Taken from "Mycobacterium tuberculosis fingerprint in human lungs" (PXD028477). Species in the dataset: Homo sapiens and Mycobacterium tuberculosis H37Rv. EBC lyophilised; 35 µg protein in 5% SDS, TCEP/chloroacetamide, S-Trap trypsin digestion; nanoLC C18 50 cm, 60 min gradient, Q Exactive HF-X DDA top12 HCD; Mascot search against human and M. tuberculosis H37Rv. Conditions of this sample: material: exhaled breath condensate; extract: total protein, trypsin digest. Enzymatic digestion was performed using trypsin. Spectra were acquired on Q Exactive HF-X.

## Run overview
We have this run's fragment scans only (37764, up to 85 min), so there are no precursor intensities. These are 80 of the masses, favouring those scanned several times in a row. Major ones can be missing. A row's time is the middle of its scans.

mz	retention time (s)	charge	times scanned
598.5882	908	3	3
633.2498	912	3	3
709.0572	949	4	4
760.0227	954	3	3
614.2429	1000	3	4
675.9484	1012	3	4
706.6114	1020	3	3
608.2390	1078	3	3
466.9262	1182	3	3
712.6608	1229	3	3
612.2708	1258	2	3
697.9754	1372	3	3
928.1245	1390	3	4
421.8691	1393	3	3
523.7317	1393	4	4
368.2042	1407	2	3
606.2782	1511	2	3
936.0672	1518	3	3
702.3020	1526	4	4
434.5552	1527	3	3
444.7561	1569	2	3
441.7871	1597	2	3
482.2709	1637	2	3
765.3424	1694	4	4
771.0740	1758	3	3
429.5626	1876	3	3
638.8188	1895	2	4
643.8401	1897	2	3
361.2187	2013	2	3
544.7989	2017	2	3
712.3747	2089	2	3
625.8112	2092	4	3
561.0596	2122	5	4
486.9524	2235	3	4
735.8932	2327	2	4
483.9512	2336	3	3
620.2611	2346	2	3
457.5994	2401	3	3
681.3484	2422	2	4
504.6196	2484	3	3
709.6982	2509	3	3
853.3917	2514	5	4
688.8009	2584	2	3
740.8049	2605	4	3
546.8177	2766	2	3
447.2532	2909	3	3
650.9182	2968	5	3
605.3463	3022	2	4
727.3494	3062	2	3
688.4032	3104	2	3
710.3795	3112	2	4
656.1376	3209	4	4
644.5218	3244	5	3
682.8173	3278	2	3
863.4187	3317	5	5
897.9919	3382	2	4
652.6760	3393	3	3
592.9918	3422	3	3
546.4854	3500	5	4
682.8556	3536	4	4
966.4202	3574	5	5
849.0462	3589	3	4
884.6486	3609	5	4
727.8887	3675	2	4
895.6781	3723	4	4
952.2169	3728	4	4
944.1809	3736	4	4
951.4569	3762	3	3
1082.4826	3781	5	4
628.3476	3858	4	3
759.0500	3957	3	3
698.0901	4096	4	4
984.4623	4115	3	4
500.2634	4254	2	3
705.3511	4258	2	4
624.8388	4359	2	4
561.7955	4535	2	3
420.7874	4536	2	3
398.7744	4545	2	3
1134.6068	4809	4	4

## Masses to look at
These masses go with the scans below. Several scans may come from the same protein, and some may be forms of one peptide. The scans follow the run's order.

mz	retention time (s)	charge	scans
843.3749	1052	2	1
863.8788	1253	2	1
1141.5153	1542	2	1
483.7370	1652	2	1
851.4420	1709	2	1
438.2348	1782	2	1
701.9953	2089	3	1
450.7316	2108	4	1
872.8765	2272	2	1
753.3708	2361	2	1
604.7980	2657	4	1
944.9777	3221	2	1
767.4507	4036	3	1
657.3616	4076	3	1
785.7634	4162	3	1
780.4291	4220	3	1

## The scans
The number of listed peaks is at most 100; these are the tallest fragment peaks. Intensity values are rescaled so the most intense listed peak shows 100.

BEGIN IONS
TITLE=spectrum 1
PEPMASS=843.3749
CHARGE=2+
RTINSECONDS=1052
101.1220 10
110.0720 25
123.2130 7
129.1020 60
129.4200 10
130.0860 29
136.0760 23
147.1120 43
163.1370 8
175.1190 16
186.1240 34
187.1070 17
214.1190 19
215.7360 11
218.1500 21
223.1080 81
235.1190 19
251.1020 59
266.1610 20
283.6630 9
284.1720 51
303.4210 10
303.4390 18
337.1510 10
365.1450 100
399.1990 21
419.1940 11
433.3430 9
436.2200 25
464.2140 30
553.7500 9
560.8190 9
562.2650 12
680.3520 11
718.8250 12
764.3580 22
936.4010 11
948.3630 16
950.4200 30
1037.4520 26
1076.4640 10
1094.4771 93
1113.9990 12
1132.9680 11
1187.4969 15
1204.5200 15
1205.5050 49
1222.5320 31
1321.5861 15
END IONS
Peaks accounted for: 147.1120 -> y1, 284.1720 -> y2, 399.1990 -> y3, 562.2650 -> y4, 764.3580 -> y6, 950.4200 -> y8, 1037.4520 -> y9, 1094.4771 -> y10, 1222.5320 -> y11, 1321.5861 -> y12, 251.1020 -> b2, 365.1450 -> b3, 464.2140 -> b4, 129.1020 -> y1-18, 130.0860 -> y1-17, 266.1610 -> y2-18, 1076.4640 -> y10-18, 1204.5200 -> y11-18, 1205.5050 -> y11-17, 223.1080 -> a2, 337.1510 -> a3, 436.2200 -> a4, 186.1240 -> internal NV-28, 214.1190 -> internal NV, 110.0720 -> H immonium, 136.0760 -> Y immonium
What it could be: {"SYNVQGSGETTYDHK": "99%"}
Source protein: Apolipoprotein B-100 (APOB, P04114)

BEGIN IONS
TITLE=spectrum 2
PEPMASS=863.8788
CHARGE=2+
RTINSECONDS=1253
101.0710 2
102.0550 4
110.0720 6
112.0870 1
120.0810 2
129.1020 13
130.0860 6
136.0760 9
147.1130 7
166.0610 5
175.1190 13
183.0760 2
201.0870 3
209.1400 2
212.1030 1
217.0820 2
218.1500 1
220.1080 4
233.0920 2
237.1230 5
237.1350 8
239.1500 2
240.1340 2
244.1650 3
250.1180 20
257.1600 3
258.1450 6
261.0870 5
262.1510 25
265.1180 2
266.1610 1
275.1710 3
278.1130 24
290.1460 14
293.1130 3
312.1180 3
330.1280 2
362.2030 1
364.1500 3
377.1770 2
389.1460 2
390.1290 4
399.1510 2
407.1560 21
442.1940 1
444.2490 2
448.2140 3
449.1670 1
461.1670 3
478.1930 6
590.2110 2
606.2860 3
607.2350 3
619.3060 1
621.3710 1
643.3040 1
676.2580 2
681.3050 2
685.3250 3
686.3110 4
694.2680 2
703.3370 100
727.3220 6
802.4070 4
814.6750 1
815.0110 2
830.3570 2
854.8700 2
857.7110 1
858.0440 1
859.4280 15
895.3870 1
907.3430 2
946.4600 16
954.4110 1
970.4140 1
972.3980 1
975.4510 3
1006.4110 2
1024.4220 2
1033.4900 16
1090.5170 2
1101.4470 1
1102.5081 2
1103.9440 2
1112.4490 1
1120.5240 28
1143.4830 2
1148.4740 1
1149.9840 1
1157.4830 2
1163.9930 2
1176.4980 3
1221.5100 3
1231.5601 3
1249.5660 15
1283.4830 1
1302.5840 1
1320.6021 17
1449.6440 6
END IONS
Peaks accounted for: 175.1190 -> y1, 262.1510 -> y2, 377.1770 -> y3, 448.2140 -> y4, 606.2860 -> y6, 703.3370 -> y7, 802.4070 -> y8, 859.4280 -> y9, 946.4600 -> y10, 1033.4900 -> y11, 1120.5240 -> y12, 1249.5660 -> y13, 1320.6021 -> y14, 1449.6440 -> y15, 278.1130 -> b2, 407.1560 -> b3, 478.1930 -> b4, 607.2350 -> b5, 694.2680 -> b6, 1024.4220 -> b10, 685.3250 -> y7-18, 686.3110 -> y7-17, 1102.5081 -> y12-18, 1231.5601 -> y13-18, 1302.5840 -> y14-18, 261.0870 -> b2-17, 389.1460 -> b3-18, 390.1290 -> b3-17, 461.1670 -> b4-17, 590.2110 -> b5-17, 676.2580 -> b6-18, 907.3430 -> b9-18, 1006.4110 -> b10-18, 250.1180 -> a2, 854.8700 -> p-18(2+), 183.0760 -> internal EA-18, 201.0870 -> internal EA, 217.0820 -> internal ES, 265.1180 -> internal YE-28, 293.1130 -> internal YE, 312.1180 -> internal EAE-18, 330.1280 -> internal EAE, 364.1500 -> internal YEA, 442.1940 -> internal PGTAD, 102.0550 -> E immonium, 112.0870 -> R-17 immonium, 136.0760 -> Y immonium
What it could be: {"NYEAESSSGVPGTADSR": "99%"}
Source protein: Apolipoprotein B-100 (APOB, P04114)

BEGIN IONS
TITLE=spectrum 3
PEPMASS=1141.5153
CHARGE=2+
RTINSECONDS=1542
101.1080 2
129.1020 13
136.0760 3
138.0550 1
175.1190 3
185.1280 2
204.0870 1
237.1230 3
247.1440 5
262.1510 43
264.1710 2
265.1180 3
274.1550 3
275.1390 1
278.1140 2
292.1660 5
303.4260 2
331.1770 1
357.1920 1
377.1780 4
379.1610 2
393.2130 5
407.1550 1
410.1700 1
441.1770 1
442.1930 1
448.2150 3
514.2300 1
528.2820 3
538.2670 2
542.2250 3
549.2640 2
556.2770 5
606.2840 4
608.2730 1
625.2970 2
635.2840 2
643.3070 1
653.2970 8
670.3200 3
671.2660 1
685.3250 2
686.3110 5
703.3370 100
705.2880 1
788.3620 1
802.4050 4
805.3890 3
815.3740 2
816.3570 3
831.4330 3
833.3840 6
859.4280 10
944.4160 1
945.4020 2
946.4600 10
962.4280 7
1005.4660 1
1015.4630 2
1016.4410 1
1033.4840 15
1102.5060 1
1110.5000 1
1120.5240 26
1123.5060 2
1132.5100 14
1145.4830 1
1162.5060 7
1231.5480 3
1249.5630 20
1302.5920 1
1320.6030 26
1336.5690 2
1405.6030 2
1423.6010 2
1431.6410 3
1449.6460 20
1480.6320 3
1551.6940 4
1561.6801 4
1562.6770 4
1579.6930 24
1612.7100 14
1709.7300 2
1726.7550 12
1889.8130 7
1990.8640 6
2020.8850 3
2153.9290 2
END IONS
Against scan 2, the neutral mass is about 555.27 Da heavier. Shared peaks include that scan's y8, y9, y10, y11, y12, y13, y14 and y15. Shifted by that mass: scan 2's b2 to 833.3840 (b6 here), b3 to 962.4280 (b7 here), b5 to 1162.5060 (b9 here), b10 to 1579.6930 (b14 here).
Peaks accounted for: 175.1190 -> y1, 262.1510 -> y2, 377.1780 -> y3, 448.2150 -> y4, 549.2640 -> y5, 606.2840 -> y6, 703.3370 -> y7, 802.4050 -> y8, 859.4280 -> y9, 946.4600 -> y10, 1033.4840 -> y11, 1120.5240 -> y12, 1249.5630 -> y13, 1320.6030 -> y14, 1449.6460 -> y15, 1612.7100 -> y16, 1726.7550 -> y17, 1889.8130 -> y18, 1990.8640 -> y19, 2153.9290 -> y20, 292.1660 -> b2, 393.2130 -> b3, 556.2770 -> b4, 670.3200 -> b5, 833.3840 -> b6, 962.4280 -> b7, 1162.5060 -> b9, 1336.5690 -> b11, 1423.6010 -> b12, 1480.6320 -> b13, 1579.6930 -> b14, 2020.8850 -> b19, 685.3250 -> y7-18, 686.3110 -> y7-17, 1102.5060 -> y12-18, 1302.5920 -> y14-18, 1431.6410 -> y15-18, 1709.7300 -> y17-17, 274.1550 -> b2-18, 275.1390 -> b2-17, 538.2670 -> b4-18, 653.2970 -> b5-17, 815.3740 -> b6-18, 816.3570 -> b6-17, 944.4160 -> b7-18, 1016.4410 -> b8-17, 1145.4830 -> b9-17, 1405.6030 -> b12-18, 1561.6801 -> b14-18, 1562.6770 -> b14-17, 101.1080 -> a1, 264.1710 -> a2, 528.2820 -> a4, 805.3890 -> a6, 1551.6940 -> a14, 1132.5100 -> p-18(2+), 237.1230 -> internal YT-28, 265.1180 -> internal YT, 278.1140 -> internal YN, 379.1610 -> internal TYN, 407.1550 -> internal NYE, 441.1770 -> internal YNY, 442.1930 -> internal PGTAD, 542.2250 -> internal YTYN, 136.0760 -> Y immonium
What it could be: {"KYTYNYEAESSSGVPGTADSR": "99%"}
Source protein: Apolipoprotein B-100 (APOB, P04114)

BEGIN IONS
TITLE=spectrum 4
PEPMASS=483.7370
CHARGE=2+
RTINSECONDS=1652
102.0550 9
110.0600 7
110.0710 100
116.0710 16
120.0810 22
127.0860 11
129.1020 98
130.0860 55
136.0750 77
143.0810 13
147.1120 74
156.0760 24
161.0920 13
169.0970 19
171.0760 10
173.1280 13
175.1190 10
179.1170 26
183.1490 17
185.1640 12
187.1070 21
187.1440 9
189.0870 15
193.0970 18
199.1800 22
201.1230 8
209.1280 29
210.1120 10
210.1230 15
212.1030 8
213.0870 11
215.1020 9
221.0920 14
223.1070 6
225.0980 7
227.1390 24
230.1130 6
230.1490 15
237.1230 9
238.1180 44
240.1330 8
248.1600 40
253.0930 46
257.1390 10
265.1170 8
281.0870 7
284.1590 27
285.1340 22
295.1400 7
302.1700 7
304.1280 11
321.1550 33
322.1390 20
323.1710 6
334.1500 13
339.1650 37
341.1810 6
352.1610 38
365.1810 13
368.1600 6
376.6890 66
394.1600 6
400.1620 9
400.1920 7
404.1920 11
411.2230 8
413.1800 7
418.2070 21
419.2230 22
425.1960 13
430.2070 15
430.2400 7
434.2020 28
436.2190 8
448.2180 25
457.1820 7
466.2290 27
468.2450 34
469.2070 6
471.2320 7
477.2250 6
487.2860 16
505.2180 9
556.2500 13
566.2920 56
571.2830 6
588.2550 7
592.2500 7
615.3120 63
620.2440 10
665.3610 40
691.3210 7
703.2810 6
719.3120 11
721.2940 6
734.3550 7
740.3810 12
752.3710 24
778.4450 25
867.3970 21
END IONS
Peaks accounted for: 147.1120 -> y1, 248.1600 -> y2, 411.2230 -> y3, 468.2450 -> y4, 615.3120 -> y5, 752.3710 -> y6, 376.6890 -> y6(2+), 867.3970 -> y7, 434.2020 -> y7(2+), 215.1020 -> b2, 352.1610 -> b3, 556.2500 -> b5, 719.3120 -> b6, 129.1020 -> y1-18, 130.0860 -> y1-17, 230.1490 -> y2-18, 734.3550 -> y6-18, 425.1960 -> y7-18(2+), 334.1500 -> b3-18, 187.1070 -> a2, 691.3210 -> a6, 304.1280 -> internal GYT-18, 322.1390 -> internal GYT, 368.1600 -> internal FGY, 400.1620 -> internal DHF, 457.1820 -> internal DHFG, 469.2070 -> internal FGYT, 505.2180 -> internal HFGY, 110.0710 -> H immonium, 120.0810 -> F immonium, 136.0750 -> Y immonium
What it could be: {"VDHFGYTK": "99%"}
Source protein: Apolipoprotein B-100 (APOB, P04114)

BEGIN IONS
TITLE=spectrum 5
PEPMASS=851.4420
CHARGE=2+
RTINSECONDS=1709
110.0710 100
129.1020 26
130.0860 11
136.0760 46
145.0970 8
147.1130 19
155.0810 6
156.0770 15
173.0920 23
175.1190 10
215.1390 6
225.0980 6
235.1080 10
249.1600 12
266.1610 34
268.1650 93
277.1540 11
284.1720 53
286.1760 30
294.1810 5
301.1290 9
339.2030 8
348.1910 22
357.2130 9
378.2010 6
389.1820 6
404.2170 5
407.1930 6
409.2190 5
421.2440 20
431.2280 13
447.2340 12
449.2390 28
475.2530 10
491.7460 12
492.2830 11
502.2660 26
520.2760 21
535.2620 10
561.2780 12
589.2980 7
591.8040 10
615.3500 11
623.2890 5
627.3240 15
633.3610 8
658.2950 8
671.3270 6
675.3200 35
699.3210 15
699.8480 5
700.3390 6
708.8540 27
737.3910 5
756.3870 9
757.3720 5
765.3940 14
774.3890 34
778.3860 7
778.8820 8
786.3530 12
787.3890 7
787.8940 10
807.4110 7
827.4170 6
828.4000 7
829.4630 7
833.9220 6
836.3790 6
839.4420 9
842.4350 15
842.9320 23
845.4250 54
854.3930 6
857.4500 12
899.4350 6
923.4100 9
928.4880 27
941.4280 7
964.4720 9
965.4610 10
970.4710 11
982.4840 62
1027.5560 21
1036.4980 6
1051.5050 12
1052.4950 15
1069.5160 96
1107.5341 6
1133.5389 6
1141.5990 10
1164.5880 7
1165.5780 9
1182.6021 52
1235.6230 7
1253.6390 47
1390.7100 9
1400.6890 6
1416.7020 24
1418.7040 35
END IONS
Peaks accounted for: 147.1130 -> y1, 284.1720 -> y2, 447.2340 -> y3, 561.2780 -> y4, 675.3200 -> y5, 774.3890 -> y6, 845.4250 -> y7, 982.4840 -> y8, 491.7460 -> y8(2+), 1069.5160 -> y9, 535.2620 -> y9(2+), 1182.6021 -> y10, 591.8040 -> y10(2+), 1253.6390 -> y11, 627.3240 -> y11(2+), 1416.7020 -> y12, 708.8540 -> y12(2+), 765.3940 -> y13(2+), 173.0920 -> b2, 286.1760 -> b3, 449.2390 -> b4, 520.2760 -> b5, 633.3610 -> b6, 857.4500 -> b8, 928.4880 -> b9, 1027.5560 -> b10, 1141.5990 -> b11, 1418.7040 -> b13, 778.3860 -> b14(2+), 129.1020 -> y1-18, 130.0860 -> y1-17, 266.1610 -> y2-18, 658.2950 -> y5-17, 828.4000 -> y7-17, 965.4610 -> y8-17, 1051.5050 -> y9-18, 1052.4950 -> y9-17, 1164.5880 -> y10-18, 1165.5780 -> y10-17, 1235.6230 -> y11-18, 699.8480 -> y12-18(2+), 700.3390 -> y12-17(2+), 756.3870 -> y13-18(2+), 807.4110 -> y14-17(2+), 155.0810 -> b2-18, 268.1650 -> b3-18, 431.2280 -> b4-18, 502.2660 -> b5-18, 615.3500 -> b6-18, 839.4420 -> b8-18, 1400.6890 -> b13-18, 145.0970 -> a2, 421.2440 -> a4, 492.2830 -> a5, 1390.7100 -> a13, 842.4350 -> p-18(2+), 842.9320 -> p-17(2+), 215.1390 -> internal TL, 225.0980 -> internal SH, 235.1080 -> internal YA, 249.1600 -> internal LY-28, 277.1540 -> internal LY, 301.1290 -> internal YH, 348.1910 -> internal LYA, 378.2010 -> internal TLY, 409.2190 -> internal ALSH, 110.0710 -> H immonium, 136.0760 -> Y immonium, 778.8820 -> b14(2+) iso1
What it could be: {"ATLYALSHAVNNYHK": "99%"}
Source protein: Apolipoprotein B-100 (APOB, P04114)

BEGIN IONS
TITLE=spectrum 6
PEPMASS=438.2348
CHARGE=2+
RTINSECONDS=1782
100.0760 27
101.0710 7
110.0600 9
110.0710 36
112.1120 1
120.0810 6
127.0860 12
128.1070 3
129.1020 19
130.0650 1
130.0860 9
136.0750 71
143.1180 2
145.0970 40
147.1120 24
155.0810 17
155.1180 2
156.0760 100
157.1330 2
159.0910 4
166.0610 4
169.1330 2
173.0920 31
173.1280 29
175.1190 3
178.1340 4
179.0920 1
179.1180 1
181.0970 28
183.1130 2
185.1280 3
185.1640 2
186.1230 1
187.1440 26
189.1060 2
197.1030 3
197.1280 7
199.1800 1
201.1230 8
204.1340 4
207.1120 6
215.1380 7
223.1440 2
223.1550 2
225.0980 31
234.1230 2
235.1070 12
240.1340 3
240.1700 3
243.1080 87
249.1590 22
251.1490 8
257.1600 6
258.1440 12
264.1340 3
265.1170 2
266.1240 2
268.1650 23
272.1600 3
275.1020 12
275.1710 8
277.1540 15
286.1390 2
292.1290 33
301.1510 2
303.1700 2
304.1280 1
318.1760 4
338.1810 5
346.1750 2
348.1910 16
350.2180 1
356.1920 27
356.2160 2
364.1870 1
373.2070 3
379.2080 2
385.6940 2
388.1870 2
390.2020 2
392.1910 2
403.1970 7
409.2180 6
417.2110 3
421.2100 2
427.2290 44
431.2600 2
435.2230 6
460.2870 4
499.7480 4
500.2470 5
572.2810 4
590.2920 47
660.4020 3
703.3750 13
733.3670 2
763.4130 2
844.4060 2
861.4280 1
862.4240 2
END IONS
Against scan 5, this peptide measures about 826.41 Da lighter. The peaks in common include that scan's b2. Shifted by that mass: scan 5's y9 to 243.1080 (y2 here), y10 to 356.1920 (y3 here), y11 to 427.2290 (y4 here), y12 to 590.2920 (y5 here).
Peaks accounted for: 156.0760 -> y1, 243.1080 -> y2, 356.1920 -> y3, 427.2290 -> y4, 590.2920 -> y5, 703.3750 -> y6, 173.0920 -> b2, 225.0980 -> y2-18, 338.1810 -> y3-18, 409.2180 -> y4-18, 572.2810 -> y5-18, 155.0810 -> b2-18, 268.1650 -> b3-18, 145.0970 -> a2, 157.1330 -> internal AL-28, 173.1280 -> internal LS-28, 183.1130 -> internal LS-18, 185.1280 -> internal AL, 187.1440 -> internal TL-28, 197.1280 -> internal TL-18, 201.1230 -> internal LS, 207.1120 -> internal YA-28, 215.1380 -> internal TL, 235.1070 -> internal YA, 249.1590 -> internal LY-28, 272.1600 -> internal ALS, 277.1540 -> internal LY, 348.1910 -> internal LYA, 435.2230 -> internal YALS, 110.0710 -> H immonium, 136.0750 -> Y immonium
What it could be: {"ATLYALSH": "99%"}
Source protein: Apolipoprotein B-100 (APOB, P04114)

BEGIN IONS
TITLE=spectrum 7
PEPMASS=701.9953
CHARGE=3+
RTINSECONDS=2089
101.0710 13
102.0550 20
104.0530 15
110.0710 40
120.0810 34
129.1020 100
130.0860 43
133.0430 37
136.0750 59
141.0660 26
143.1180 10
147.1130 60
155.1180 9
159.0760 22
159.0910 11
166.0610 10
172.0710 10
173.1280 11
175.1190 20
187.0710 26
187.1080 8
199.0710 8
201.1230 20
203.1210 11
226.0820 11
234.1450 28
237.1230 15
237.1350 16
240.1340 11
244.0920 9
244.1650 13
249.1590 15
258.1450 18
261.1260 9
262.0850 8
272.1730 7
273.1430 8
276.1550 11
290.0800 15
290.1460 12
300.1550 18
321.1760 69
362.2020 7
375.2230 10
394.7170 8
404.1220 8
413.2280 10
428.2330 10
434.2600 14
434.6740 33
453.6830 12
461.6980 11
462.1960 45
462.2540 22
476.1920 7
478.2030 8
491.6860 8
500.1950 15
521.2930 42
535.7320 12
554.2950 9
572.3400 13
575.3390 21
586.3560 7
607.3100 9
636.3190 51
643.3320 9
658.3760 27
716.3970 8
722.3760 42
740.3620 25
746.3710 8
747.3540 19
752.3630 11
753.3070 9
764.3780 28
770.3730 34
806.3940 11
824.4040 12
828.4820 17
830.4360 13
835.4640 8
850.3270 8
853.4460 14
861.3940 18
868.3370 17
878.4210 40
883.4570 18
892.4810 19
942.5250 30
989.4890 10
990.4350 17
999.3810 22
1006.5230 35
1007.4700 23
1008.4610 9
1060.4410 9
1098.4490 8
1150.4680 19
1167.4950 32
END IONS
Peaks accounted for: 147.1130 -> y1, 276.1550 -> y2, 375.2230 -> y3, 462.2540 -> y4, 575.3390 -> y5, 722.3760 -> y6, 835.4640 -> y7, 892.4810 -> y8, 1006.5230 -> y9, 740.3620 -> y13(2+), 868.3370 -> b7, 434.6740 -> b7(2+), 999.3810 -> b8, 500.1950 -> b8(2+), 1098.4490 -> b9, 129.1020 -> y1-18, 130.0860 -> y1-17, 258.1450 -> y2-18, 658.3760 -> y6-64, 828.4820 -> y8-64, 942.5250 -> y9-64, 989.4890 -> y9-17, 478.2030 -> b4-18, 850.3270 -> b7-18, 491.6860 -> b8-17(2+), 101.0710 -> Q immonium, 102.0550 -> E immonium, 104.0530 -> M immonium, 110.0710 -> H immonium
What it could be: {"DDKHEQDMVNGIM[Oxidation]LSVEK": "99%"}
Source protein: Apolipoprotein B-100 (APOB, P04114)

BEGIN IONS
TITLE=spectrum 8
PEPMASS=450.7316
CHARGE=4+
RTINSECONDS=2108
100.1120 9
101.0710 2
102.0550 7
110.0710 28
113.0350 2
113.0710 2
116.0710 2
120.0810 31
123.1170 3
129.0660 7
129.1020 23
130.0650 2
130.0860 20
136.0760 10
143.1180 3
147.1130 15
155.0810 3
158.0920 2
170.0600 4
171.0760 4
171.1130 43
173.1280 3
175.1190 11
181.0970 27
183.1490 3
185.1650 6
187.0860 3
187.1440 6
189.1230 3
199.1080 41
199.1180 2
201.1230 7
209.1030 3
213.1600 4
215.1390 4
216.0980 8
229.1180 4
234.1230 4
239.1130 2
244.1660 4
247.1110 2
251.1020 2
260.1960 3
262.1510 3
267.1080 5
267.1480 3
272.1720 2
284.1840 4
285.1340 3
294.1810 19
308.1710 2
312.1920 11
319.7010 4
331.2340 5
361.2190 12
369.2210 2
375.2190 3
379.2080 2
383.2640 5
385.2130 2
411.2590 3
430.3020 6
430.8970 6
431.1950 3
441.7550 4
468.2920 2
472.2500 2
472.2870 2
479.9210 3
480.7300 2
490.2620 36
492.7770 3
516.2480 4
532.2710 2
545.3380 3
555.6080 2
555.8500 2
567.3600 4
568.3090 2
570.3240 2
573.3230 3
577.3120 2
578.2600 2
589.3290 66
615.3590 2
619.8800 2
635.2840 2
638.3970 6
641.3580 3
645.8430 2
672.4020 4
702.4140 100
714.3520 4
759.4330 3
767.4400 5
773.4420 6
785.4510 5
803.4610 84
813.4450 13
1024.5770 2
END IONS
Peaks accounted for: 147.1130 -> y1, 260.1960 -> y2, 331.2340 -> y3, 430.3020 -> y4, 567.3600 -> y5, 284.1840 -> y5(2+), 638.3970 -> y6, 319.7010 -> y6(2+), 767.4400 -> y7, 294.1810 -> y8(3+), 1024.5770 -> y10, 577.3120 -> y11(2+), 385.2130 -> y11(3+), 645.8430 -> y12(2+), 430.8970 -> y12(3+), 479.9210 -> y13(3+), 216.0980 -> b2, 129.1020 -> y1-18, 130.0860 -> y1-17, 375.2190 -> y7-18(2+), 568.3090 -> y11-18(2+), 308.1710 -> internal AHV, 379.2080 -> internal AHVA, 102.0550 -> E immonium, 110.0710 -> H immonium, 120.0810 -> F immonium
What it could be: {"TNFFHESGLEAHVALK": "99%"}
Source protein: Apolipoprotein B-100 (APOB, P04114)

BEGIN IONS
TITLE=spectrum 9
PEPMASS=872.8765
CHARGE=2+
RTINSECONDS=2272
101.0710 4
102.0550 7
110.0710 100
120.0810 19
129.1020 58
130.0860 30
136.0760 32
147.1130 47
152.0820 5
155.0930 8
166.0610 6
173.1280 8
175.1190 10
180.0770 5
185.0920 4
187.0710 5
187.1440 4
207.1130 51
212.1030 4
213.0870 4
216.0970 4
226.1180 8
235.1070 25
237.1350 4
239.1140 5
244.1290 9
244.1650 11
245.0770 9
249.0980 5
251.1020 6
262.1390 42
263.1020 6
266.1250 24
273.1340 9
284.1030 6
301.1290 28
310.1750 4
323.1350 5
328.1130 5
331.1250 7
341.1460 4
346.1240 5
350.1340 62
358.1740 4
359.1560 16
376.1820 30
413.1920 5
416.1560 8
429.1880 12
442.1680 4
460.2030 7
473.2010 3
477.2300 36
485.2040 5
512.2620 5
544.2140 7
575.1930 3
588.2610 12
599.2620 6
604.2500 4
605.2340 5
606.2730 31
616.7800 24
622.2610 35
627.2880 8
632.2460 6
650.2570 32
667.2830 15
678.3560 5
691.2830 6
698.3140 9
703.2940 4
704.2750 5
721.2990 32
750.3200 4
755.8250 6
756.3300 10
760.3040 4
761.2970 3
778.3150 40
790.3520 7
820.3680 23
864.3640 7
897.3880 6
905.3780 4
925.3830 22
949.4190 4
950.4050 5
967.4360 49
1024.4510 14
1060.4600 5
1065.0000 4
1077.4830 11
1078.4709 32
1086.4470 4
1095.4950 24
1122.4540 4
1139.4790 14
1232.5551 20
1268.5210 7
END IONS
Peaks accounted for: 147.1130 -> y1, 262.1390 -> y2, 376.1820 -> y3, 477.2300 -> y4, 606.2730 -> y5, 721.2990 -> y6, 820.3680 -> y7, 967.4360 -> y8, 1095.4950 -> y9, 1232.5551 -> y10, 616.7800 -> y10(2+), 698.3140 -> y11(2+), 755.8250 -> y12(2+), 235.1070 -> b2, 350.1340 -> b3, 650.2570 -> b5, 778.3150 -> b6, 925.3830 -> b7, 1024.4510 -> b8, 1139.4790 -> b9, 1268.5210 -> b10, 129.1020 -> y1-18, 130.0860 -> y1-17, 244.1290 -> y2-18, 358.1740 -> y3-18, 359.1560 -> y3-17, 460.2030 -> y4-17, 588.2610 -> y5-18, 703.2940 -> y6-18, 704.2750 -> y6-17, 949.4190 -> y8-18, 950.4050 -> y8-17, 1077.4830 -> y9-18, 1078.4709 -> y9-17, 632.2460 -> b5-18, 760.3040 -> b6-18, 1122.4540 -> b9-17, 207.1130 -> a2, 622.2610 -> a5, 750.3200 -> a6, 897.3880 -> a7, 864.3640 -> p-17(2+), 216.0970 -> internal TN, 245.0770 -> internal DE, 263.1020 -> internal FD, 266.1250 -> internal HQ, 273.1340 -> internal YH-28, 301.1290 -> internal YH, 328.1130 -> internal DET-18, 331.1250 -> internal TND, 346.1240 -> internal DET, 413.1920 -> internal HQF, 416.1560 -> internal DYH, 429.1880 -> internal YHQ, 512.2620 -> internal HQFV, 544.2140 -> internal DYHQ, 101.0710 -> Q immonium, 102.0550 -> E immonium, 110.0710 -> H immonium, 120.0810 -> F immonium, 136.0760 -> Y immonium
What it could be: {"SFDYHQFVDETNDK": "99%"}
Source protein: Apolipoprotein B-100 (APOB, P04114)

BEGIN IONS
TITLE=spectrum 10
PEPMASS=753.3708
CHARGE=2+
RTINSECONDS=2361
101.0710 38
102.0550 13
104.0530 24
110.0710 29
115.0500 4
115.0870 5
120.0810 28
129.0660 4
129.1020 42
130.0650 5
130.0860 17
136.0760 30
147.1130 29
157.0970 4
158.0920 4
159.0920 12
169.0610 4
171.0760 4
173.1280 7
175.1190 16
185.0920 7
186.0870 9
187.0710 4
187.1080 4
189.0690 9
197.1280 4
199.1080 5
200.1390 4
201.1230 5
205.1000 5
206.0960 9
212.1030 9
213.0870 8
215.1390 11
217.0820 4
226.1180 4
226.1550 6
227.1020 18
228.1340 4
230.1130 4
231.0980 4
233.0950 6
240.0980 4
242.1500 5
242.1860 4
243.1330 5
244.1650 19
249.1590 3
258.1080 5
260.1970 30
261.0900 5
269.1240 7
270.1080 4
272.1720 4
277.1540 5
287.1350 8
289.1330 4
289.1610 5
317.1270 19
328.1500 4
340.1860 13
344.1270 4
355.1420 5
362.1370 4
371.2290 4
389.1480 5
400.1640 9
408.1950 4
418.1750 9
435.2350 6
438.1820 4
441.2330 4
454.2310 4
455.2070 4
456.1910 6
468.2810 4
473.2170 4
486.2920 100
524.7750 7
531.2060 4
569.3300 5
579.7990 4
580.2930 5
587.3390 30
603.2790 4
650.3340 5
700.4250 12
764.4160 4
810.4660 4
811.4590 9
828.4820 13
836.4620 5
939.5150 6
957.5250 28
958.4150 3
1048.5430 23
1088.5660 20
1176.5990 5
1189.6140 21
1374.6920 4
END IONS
Peaks accounted for: 147.1130 -> y1, 260.1970 -> y2, 486.2920 -> y4, 587.3390 -> y5, 700.4250 -> y6, 828.4820 -> y7, 957.5250 -> y8, 1088.5660 -> y9, 1189.6140 -> y10, 1374.6920 -> y12, 189.0690 -> b2, 317.1270 -> b3, 418.1750 -> b4, 129.1020 -> y1-18, 130.0860 -> y1-17, 242.1860 -> y2-18, 371.2290 -> y3-18, 468.2810 -> y4-18, 569.3300 -> y5-18, 810.4660 -> y7-18, 811.4590 -> y7-17, 939.5150 -> y8-18, 650.3340 -> y11-18(2+), 400.1640 -> b4-18, 531.2060 -> b5-18, 289.1330 -> a3, 158.0920 -> internal GQ-28, 186.0870 -> internal GQ, 197.1280 -> internal LT-18, 199.1080 -> internal TP, 205.1000 -> internal TM-28, 212.1030 -> internal QT-18, 215.1390 -> internal LT, 227.1020 -> internal PE, 230.1130 -> internal QT, 233.0950 -> internal TM, 240.0980 -> internal EQ-18, 242.1500 -> internal QL, 243.1330 -> internal EL, 258.1080 -> internal EQ, 261.0900 -> internal ME, 269.1240 -> internal GQT-18, 287.1350 -> internal GQT, 328.1500 -> internal TPE, 340.1860 -> internal PEL, 344.1270 -> internal TME-18, 362.1370 -> internal TME, 389.1480 -> internal MEQ, 441.2330 -> internal LTPE, 101.0710 -> Q immonium, 102.0550 -> E immonium, 104.0530 -> M immonium
What it could be: {"MGQTMEQLTPELK": "99%"}
Source protein: Apolipoprotein B-100 (APOB, P04114)

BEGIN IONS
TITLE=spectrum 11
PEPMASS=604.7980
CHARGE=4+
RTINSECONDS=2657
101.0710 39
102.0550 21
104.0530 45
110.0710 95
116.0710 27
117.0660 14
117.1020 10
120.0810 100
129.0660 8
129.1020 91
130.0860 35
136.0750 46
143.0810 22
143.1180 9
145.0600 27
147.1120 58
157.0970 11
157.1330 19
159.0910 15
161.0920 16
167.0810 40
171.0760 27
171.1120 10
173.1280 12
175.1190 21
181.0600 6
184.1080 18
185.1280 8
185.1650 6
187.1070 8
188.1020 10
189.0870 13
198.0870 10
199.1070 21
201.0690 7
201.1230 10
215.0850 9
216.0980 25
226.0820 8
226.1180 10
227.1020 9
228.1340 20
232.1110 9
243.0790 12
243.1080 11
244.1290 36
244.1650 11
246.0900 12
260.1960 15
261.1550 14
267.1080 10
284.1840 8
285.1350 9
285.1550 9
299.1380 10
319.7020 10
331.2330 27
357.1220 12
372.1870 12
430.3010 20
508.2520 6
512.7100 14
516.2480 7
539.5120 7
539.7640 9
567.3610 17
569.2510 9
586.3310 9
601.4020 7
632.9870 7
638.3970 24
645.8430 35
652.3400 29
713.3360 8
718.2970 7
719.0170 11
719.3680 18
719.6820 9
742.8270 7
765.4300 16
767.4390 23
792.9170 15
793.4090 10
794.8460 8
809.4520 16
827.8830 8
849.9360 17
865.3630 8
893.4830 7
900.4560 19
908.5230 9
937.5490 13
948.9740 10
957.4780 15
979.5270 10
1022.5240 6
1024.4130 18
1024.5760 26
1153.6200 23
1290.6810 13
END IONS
Against scan 8, the neutral mass is about 616.27 Da heavier. The peaks in common include that scan's y4, y5, y5(2+), y6, y6(2+), y7, y10 and y12(2+).
Peaks accounted for: 147.1120 -> y1, 260.1960 -> y2, 331.2330 -> y3, 430.3010 -> y4, 567.3610 -> y5, 284.1840 -> y5(2+), 638.3970 -> y6, 319.7020 -> y6(2+), 767.4390 -> y7, 937.5490 -> y9, 1024.5760 -> y10, 1153.6200 -> y11, 1290.6810 -> y12, 645.8430 -> y12(2+), 792.9170 -> y14(2+), 849.9360 -> y15(2+), 900.4560 -> y16(2+), 957.4780 -> y17(2+), 145.0600 -> b2, 244.1290 -> b3, 372.1870 -> b4, 129.1020 -> y1-18, 130.0860 -> y1-17, 226.1180 -> b3-18, 117.0660 -> a2, 143.1180 -> internal GL-28, 157.0970 -> internal GV, 157.1330 -> internal AL-28, 171.1120 -> internal GL, 185.1280 -> internal AL, 188.1020 -> internal NT-28, 198.0870 -> internal NT-18, 216.0980 -> internal NT, 228.1340 -> internal VQ, 246.0900 -> internal MN, 267.1080 -> internal HE, 285.1350 -> internal FH, 285.1550 -> internal GVQ, 101.0710 -> Q immonium, 102.0550 -> E immonium, 104.0530 -> M immonium, 110.0710 -> H immonium, 120.0810 -> F immonium
What it could be: {"SGVQMNTNFFHESGLEAHVALK": "99%"}
Source protein: Apolipoprotein B-100 (APOB, P04114)

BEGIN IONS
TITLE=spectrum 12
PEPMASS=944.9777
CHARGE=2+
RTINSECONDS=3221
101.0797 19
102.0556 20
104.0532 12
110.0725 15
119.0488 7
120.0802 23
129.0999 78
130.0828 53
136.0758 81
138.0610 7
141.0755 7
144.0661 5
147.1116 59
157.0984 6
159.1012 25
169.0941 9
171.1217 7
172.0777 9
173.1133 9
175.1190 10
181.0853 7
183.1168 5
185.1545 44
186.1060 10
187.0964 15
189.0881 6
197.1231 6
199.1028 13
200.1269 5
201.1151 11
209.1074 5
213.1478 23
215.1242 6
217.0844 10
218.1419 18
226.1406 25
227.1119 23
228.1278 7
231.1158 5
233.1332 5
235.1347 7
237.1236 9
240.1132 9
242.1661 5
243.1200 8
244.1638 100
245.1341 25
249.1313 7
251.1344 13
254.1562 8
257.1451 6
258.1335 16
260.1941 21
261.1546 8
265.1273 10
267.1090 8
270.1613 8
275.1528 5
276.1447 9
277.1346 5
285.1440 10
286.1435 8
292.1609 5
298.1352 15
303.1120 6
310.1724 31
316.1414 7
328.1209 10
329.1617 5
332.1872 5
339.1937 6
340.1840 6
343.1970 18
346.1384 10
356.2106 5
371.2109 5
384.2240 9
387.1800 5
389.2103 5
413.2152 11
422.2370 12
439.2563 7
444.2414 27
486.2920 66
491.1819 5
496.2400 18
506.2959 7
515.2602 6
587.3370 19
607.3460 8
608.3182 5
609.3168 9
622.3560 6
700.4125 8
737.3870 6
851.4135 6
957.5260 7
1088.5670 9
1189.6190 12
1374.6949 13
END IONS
Against scan 10, the neutral mass is about 383.21 Da heavier. Recurring here: scan 10's y2, y4, y5, y6, y8, y9, y10 and y12.
Peaks accounted for: 147.1116 -> y1, 260.1941 -> y2, 486.2920 -> y4, 587.3370 -> y5, 700.4125 -> y6, 957.5260 -> y8, 1088.5670 -> y9, 1189.6190 -> y10, 1374.6949 -> y12, 384.2240 -> b4, 515.2602 -> b5, 102.0556 -> E immonium, 104.0532 -> M immonium
What it could be: {"VIGNMGQTMEQLTPELK": "99%"}
Source protein: Apolipoprotein B-100 (APOB, P04114)

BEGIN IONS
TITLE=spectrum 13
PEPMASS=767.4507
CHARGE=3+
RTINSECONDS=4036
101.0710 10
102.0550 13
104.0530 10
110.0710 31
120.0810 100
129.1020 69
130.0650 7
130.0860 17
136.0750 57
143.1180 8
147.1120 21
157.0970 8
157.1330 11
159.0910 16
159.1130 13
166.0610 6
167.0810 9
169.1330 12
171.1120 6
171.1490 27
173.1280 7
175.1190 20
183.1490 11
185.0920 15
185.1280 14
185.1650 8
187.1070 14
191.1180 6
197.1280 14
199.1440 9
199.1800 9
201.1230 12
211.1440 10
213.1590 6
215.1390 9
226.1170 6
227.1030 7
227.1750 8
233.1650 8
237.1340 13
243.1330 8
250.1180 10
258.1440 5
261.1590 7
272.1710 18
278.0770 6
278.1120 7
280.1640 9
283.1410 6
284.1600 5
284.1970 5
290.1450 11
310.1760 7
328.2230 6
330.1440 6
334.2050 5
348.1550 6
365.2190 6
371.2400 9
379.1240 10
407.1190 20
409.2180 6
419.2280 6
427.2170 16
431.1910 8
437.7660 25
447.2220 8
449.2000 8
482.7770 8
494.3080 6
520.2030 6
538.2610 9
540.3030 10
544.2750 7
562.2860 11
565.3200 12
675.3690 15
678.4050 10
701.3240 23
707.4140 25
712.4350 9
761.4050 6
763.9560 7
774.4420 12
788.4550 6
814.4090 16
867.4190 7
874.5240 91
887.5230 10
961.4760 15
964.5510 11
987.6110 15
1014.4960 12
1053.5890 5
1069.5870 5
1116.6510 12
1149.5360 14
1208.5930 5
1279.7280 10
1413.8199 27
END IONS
Peaks accounted for: 175.1190 -> y1, 272.1710 -> y2, 371.2400 -> y3, 565.3200 -> y4, 678.4050 -> y5, 874.5240 -> y7, 437.7660 -> y7(2+), 987.6110 -> y8, 494.3080 -> y8(2+), 1116.6510 -> y9, 1413.8199 -> y12, 707.4140 -> y12(2+), 763.9560 -> y13(2+), 197.1280 -> b2, 284.1600 -> b3, 447.2220 -> b4, 774.4420 -> b7, 887.5230 -> b8, 1053.5890 -> b10-18, 169.1330 -> a2, 419.2280 -> a4, 328.2230 -> internal TLI, 330.1440 -> internal PSY-18, 348.1550 -> internal PSY, 427.2170 -> internal PSLE, 449.2000 -> internal PSYT, 540.3030 -> internal PSLEL, 562.2860 -> internal PSYTL, 675.3690 -> internal PSYTLI, 102.0550 -> E immonium, 110.0710 -> H immonium, 136.0750 -> Y immonium
What it could be: {"VPSYTLILPSLELPVLH[Carbamidomethyl]VPR": "90%"}
Source protein: Apolipoprotein B-100 (APOB, P04114)

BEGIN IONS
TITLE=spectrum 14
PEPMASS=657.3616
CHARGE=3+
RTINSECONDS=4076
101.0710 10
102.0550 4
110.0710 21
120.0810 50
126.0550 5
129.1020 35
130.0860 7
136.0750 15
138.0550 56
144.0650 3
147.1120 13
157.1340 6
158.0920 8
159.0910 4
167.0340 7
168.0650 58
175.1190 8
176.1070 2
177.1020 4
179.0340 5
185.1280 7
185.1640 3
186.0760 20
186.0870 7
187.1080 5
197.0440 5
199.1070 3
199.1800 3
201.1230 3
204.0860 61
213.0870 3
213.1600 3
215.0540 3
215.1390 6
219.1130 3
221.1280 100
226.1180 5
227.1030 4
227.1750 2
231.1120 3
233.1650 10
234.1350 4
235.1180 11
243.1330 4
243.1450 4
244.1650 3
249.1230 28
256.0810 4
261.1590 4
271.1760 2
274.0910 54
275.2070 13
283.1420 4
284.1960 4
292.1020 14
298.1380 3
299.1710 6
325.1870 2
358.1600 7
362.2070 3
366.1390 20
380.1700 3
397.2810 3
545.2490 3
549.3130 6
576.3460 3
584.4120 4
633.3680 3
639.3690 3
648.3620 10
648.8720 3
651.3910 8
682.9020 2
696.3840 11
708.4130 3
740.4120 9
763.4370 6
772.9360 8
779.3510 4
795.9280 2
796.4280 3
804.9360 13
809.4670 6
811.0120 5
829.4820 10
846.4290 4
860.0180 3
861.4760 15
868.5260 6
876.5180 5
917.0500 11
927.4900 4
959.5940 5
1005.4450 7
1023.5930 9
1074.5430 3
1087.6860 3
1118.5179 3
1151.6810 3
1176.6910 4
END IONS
Peaks accounted for: 147.1120 -> y1, 275.2070 -> y2, 763.4370 -> y6, 876.5180 -> y7, 1023.5930 -> y8, 1151.6810 -> y9, 576.3460 -> y9(2+), 633.3680 -> y10(2+), 682.9020 -> y11(2+), 740.4120 -> y12(2+), 804.9360 -> y13(2+), 861.4760 -> y14(2+), 249.1230 -> b2, 362.2070 -> b3, 129.1020 -> y1-18, 130.0860 -> y1-17, 584.4120 -> y5-64, 959.5940 -> y8-64, 1087.6860 -> y9-64, 708.4130 -> y12-64(2+), 772.9360 -> y13-64(2+), 795.9280 -> y13-18(2+), 796.4280 -> y13-17(2+), 829.4820 -> y14-64(2+), 231.1120 -> b2-18, 221.1280 -> a2, 358.1600 -> internal IED, 102.0550 -> E immonium, 120.0810 -> F immonium
What it could be: {"TFIEDVNKFLDM[Oxidation]LIKK": "99%"}
Source protein: Apolipoprotein B-100 (APOB, P04114)

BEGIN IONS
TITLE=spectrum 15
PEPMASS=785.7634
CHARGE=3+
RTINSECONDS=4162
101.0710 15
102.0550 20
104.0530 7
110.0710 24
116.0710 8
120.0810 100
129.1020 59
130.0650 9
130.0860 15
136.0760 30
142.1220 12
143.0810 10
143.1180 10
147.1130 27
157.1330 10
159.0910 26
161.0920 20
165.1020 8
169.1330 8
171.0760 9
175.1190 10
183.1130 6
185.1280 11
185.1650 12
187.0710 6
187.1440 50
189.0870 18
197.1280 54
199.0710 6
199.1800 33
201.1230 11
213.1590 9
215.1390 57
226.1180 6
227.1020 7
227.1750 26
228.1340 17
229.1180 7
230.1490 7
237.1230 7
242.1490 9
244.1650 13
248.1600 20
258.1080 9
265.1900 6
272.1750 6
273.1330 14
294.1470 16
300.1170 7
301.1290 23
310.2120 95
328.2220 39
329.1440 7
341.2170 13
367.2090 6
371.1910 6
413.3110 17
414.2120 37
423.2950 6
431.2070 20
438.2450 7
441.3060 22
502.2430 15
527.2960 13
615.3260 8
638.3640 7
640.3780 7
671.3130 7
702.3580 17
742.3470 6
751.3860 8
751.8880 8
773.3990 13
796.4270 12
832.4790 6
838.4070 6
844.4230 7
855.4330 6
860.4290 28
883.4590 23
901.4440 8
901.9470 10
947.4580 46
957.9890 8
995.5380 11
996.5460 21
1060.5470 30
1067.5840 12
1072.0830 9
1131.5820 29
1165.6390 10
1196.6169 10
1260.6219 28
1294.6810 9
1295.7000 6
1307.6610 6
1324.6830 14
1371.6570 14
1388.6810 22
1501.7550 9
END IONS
Peaks accounted for: 147.1130 -> y1, 294.1470 -> y2, 431.2070 -> y3, 502.2430 -> y4, 615.3260 -> y5, 702.3580 -> y6, 773.3990 -> y7, 860.4290 -> y8, 947.4580 -> y9, 1060.5470 -> y10, 1131.5820 -> y11, 1260.6219 -> y12, 1388.6810 -> y13, 1501.7550 -> y14, 751.3860 -> y14(2+), 844.4230 -> y15(2+), 901.4440 -> y16(2+), 957.9890 -> y17(2+), 215.1390 -> b2, 328.2220 -> b3, 441.3060 -> b4, 129.1020 -> y1-18, 130.0860 -> y1-17, 230.1490 -> y2-64, 367.2090 -> y3-64, 438.2450 -> y4-64, 638.3640 -> y6-64, 796.4270 -> y8-64, 883.4590 -> y9-64, 996.5460 -> y10-64, 1067.5840 -> y11-64, 1196.6169 -> y12-64, 1324.6830 -> y13-64, 1371.6570 -> y13-17, 197.1280 -> b2-18, 310.2120 -> b3-18, 423.2950 -> b4-18, 187.1440 -> a2, 413.3110 -> a4, 157.1330 -> internal AL-28, 183.1130 -> internal LS-18, 185.1280 -> internal AL, 199.1800 -> internal LI-28, 201.1230 -> internal LS, 227.1750 -> internal LI, 228.1340 -> internal IN, 242.1490 -> internal LQ, 258.1080 -> internal QE, 273.1330 -> internal NW-28, 301.1290 -> internal NW, 329.1440 -> internal QEA, 341.2170 -> internal IIN, 371.1910 -> internal LQE, 414.2120 -> internal INW, 527.2960 -> internal IINW, 101.0710 -> Q immonium, 102.0550 -> E immonium, 104.0530 -> M immonium, 110.0710 -> H immonium, 159.0910 -> W immonium, 751.8880 -> y14(2+) iso1, 901.9470 -> y16(2+) iso1
What it could be: {"ITLIINWLQEALSSASLAHM[Oxidation]K": "99%"}
Source protein: Apolipoprotein B-100 (APOB, P04114)

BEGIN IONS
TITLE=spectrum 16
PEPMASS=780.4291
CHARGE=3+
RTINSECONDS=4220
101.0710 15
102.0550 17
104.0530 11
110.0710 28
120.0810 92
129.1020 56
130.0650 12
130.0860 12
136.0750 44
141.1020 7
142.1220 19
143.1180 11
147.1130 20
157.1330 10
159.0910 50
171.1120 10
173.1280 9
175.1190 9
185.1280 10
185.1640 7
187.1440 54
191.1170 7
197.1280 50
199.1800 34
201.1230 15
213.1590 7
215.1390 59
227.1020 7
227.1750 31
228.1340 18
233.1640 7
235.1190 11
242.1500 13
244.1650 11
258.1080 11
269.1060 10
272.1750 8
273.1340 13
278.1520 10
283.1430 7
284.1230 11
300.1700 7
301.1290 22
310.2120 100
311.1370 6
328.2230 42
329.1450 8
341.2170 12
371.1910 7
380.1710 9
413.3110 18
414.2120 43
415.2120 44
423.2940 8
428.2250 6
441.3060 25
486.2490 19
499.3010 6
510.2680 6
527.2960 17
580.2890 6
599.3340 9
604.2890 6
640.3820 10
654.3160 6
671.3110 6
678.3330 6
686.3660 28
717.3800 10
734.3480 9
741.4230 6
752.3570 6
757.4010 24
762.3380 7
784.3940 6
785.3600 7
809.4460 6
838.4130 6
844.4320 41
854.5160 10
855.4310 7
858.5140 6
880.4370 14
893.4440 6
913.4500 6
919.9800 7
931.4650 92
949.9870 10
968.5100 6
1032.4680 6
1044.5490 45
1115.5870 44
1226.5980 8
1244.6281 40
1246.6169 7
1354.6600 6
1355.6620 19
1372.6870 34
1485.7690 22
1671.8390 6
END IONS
Against scan 15, the neutral mass is about 16.00 Da lighter. Recurring here: scan 15's b2, b3, b4 and y1. Shifted by that mass: that scan's y2 to 278.1520, y3 to 415.2120, y4 to 486.2490, y5 to 599.3340, y6 to 686.3660.
Peaks accounted for: 147.1130 -> y1, 278.1520 -> y2, 415.2120 -> y3, 486.2490 -> y4, 599.3340 -> y5, 300.1700 -> y5(2+), 686.3660 -> y6, 757.4010 -> y7, 844.4320 -> y8, 931.4650 -> y9, 1044.5490 -> y10, 1115.5870 -> y11, 1244.6281 -> y12, 1372.6870 -> y13, 1485.7690 -> y14, 1671.8390 -> y15, 893.4440 -> y16(2+), 949.9870 -> y17(2+), 215.1390 -> b2, 328.2230 -> b3, 441.3060 -> b4, 854.5160 -> b7, 129.1020 -> y1-18, 130.0860 -> y1-17, 913.4500 -> y9-18, 1355.6620 -> y13-17, 678.3330 -> y13-17(2+), 197.1280 -> b2-18, 310.2120 -> b3-18, 423.2940 -> b4-18, 187.1440 -> a2, 413.3110 -> a4, 157.1330 -> internal AL-28, 173.1280 -> internal LS-28, 185.1280 -> internal AL, 199.1800 -> internal LI-28, 201.1230 -> internal LS, 227.1750 -> internal LI, 228.1340 -> internal IN, 242.1500 -> internal LQ, 258.1080 -> internal QE, 269.1060 -> internal HM, 273.1340 -> internal NW-28, 301.1290 -> internal NW, 311.1370 -> internal QEA-18, 329.1450 -> internal QEA, 341.2170 -> internal IIN, 371.1910 -> internal LQE, 414.2120 -> internal INW, 527.2960 -> internal IINW, 101.0710 -> Q immonium, 102.0550 -> E immonium, 104.0530 -> M immonium, 110.0710 -> H immonium, 159.0910 -> W immonium
What it could be: {"ITLIINWLQEALSSASLAHMK": "99%"}
Source protein: Apolipoprotein B-100 (APOB, P04114)

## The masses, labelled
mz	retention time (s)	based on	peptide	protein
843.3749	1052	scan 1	SYNVQGSGETTYDHK	APOB
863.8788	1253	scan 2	NYEAESSSGVPGTADSR	APOB
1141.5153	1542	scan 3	KYTYNYEAESSSGVPGTADSR	APOB
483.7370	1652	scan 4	VDHFGYTK	APOB
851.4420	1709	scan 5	ATLYALSHAVNNYHK	APOB
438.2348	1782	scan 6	ATLYALSH	APOB
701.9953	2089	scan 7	DDKHEQDMVNGIM[Oxidation]LSVEK	APOB
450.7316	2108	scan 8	TNFFHESGLEAHVALK	APOB
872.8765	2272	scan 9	SFDYHQFVDETNDK	APOB
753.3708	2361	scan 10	MGQTMEQLTPELK	APOB
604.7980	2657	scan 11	SGVQMNTNFFHESGLEAHVALK	APOB
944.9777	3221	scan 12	VIGNMGQTMEQLTPELK	APOB
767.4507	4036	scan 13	VPSYTLILPSLELPVLH[Carbamidomethyl]VPR	APOB
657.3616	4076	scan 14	TFIEDVNKFLDM[Oxidation]LIKK	APOB
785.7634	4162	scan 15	ITLIINWLQEALSSASLAHM[Oxidation]K	APOB
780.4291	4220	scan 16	ITLIINWLQEALSSASLAHMK	APOB

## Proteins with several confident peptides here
- Scans 1, 2, 3, 4, 5, 6, 7, 8, 9, 10, 11, 12, 13, 14, 15 and 16: 15 peptides of Apolipoprotein B-100 (APOB, P04114). These scans cover residues 51-71, 440-454, 491-507, 735-760, 897-918, 1401-1415, 2411-2426, 2429-2442, 2489-2509 and 3292-3311 of its 4563 residues.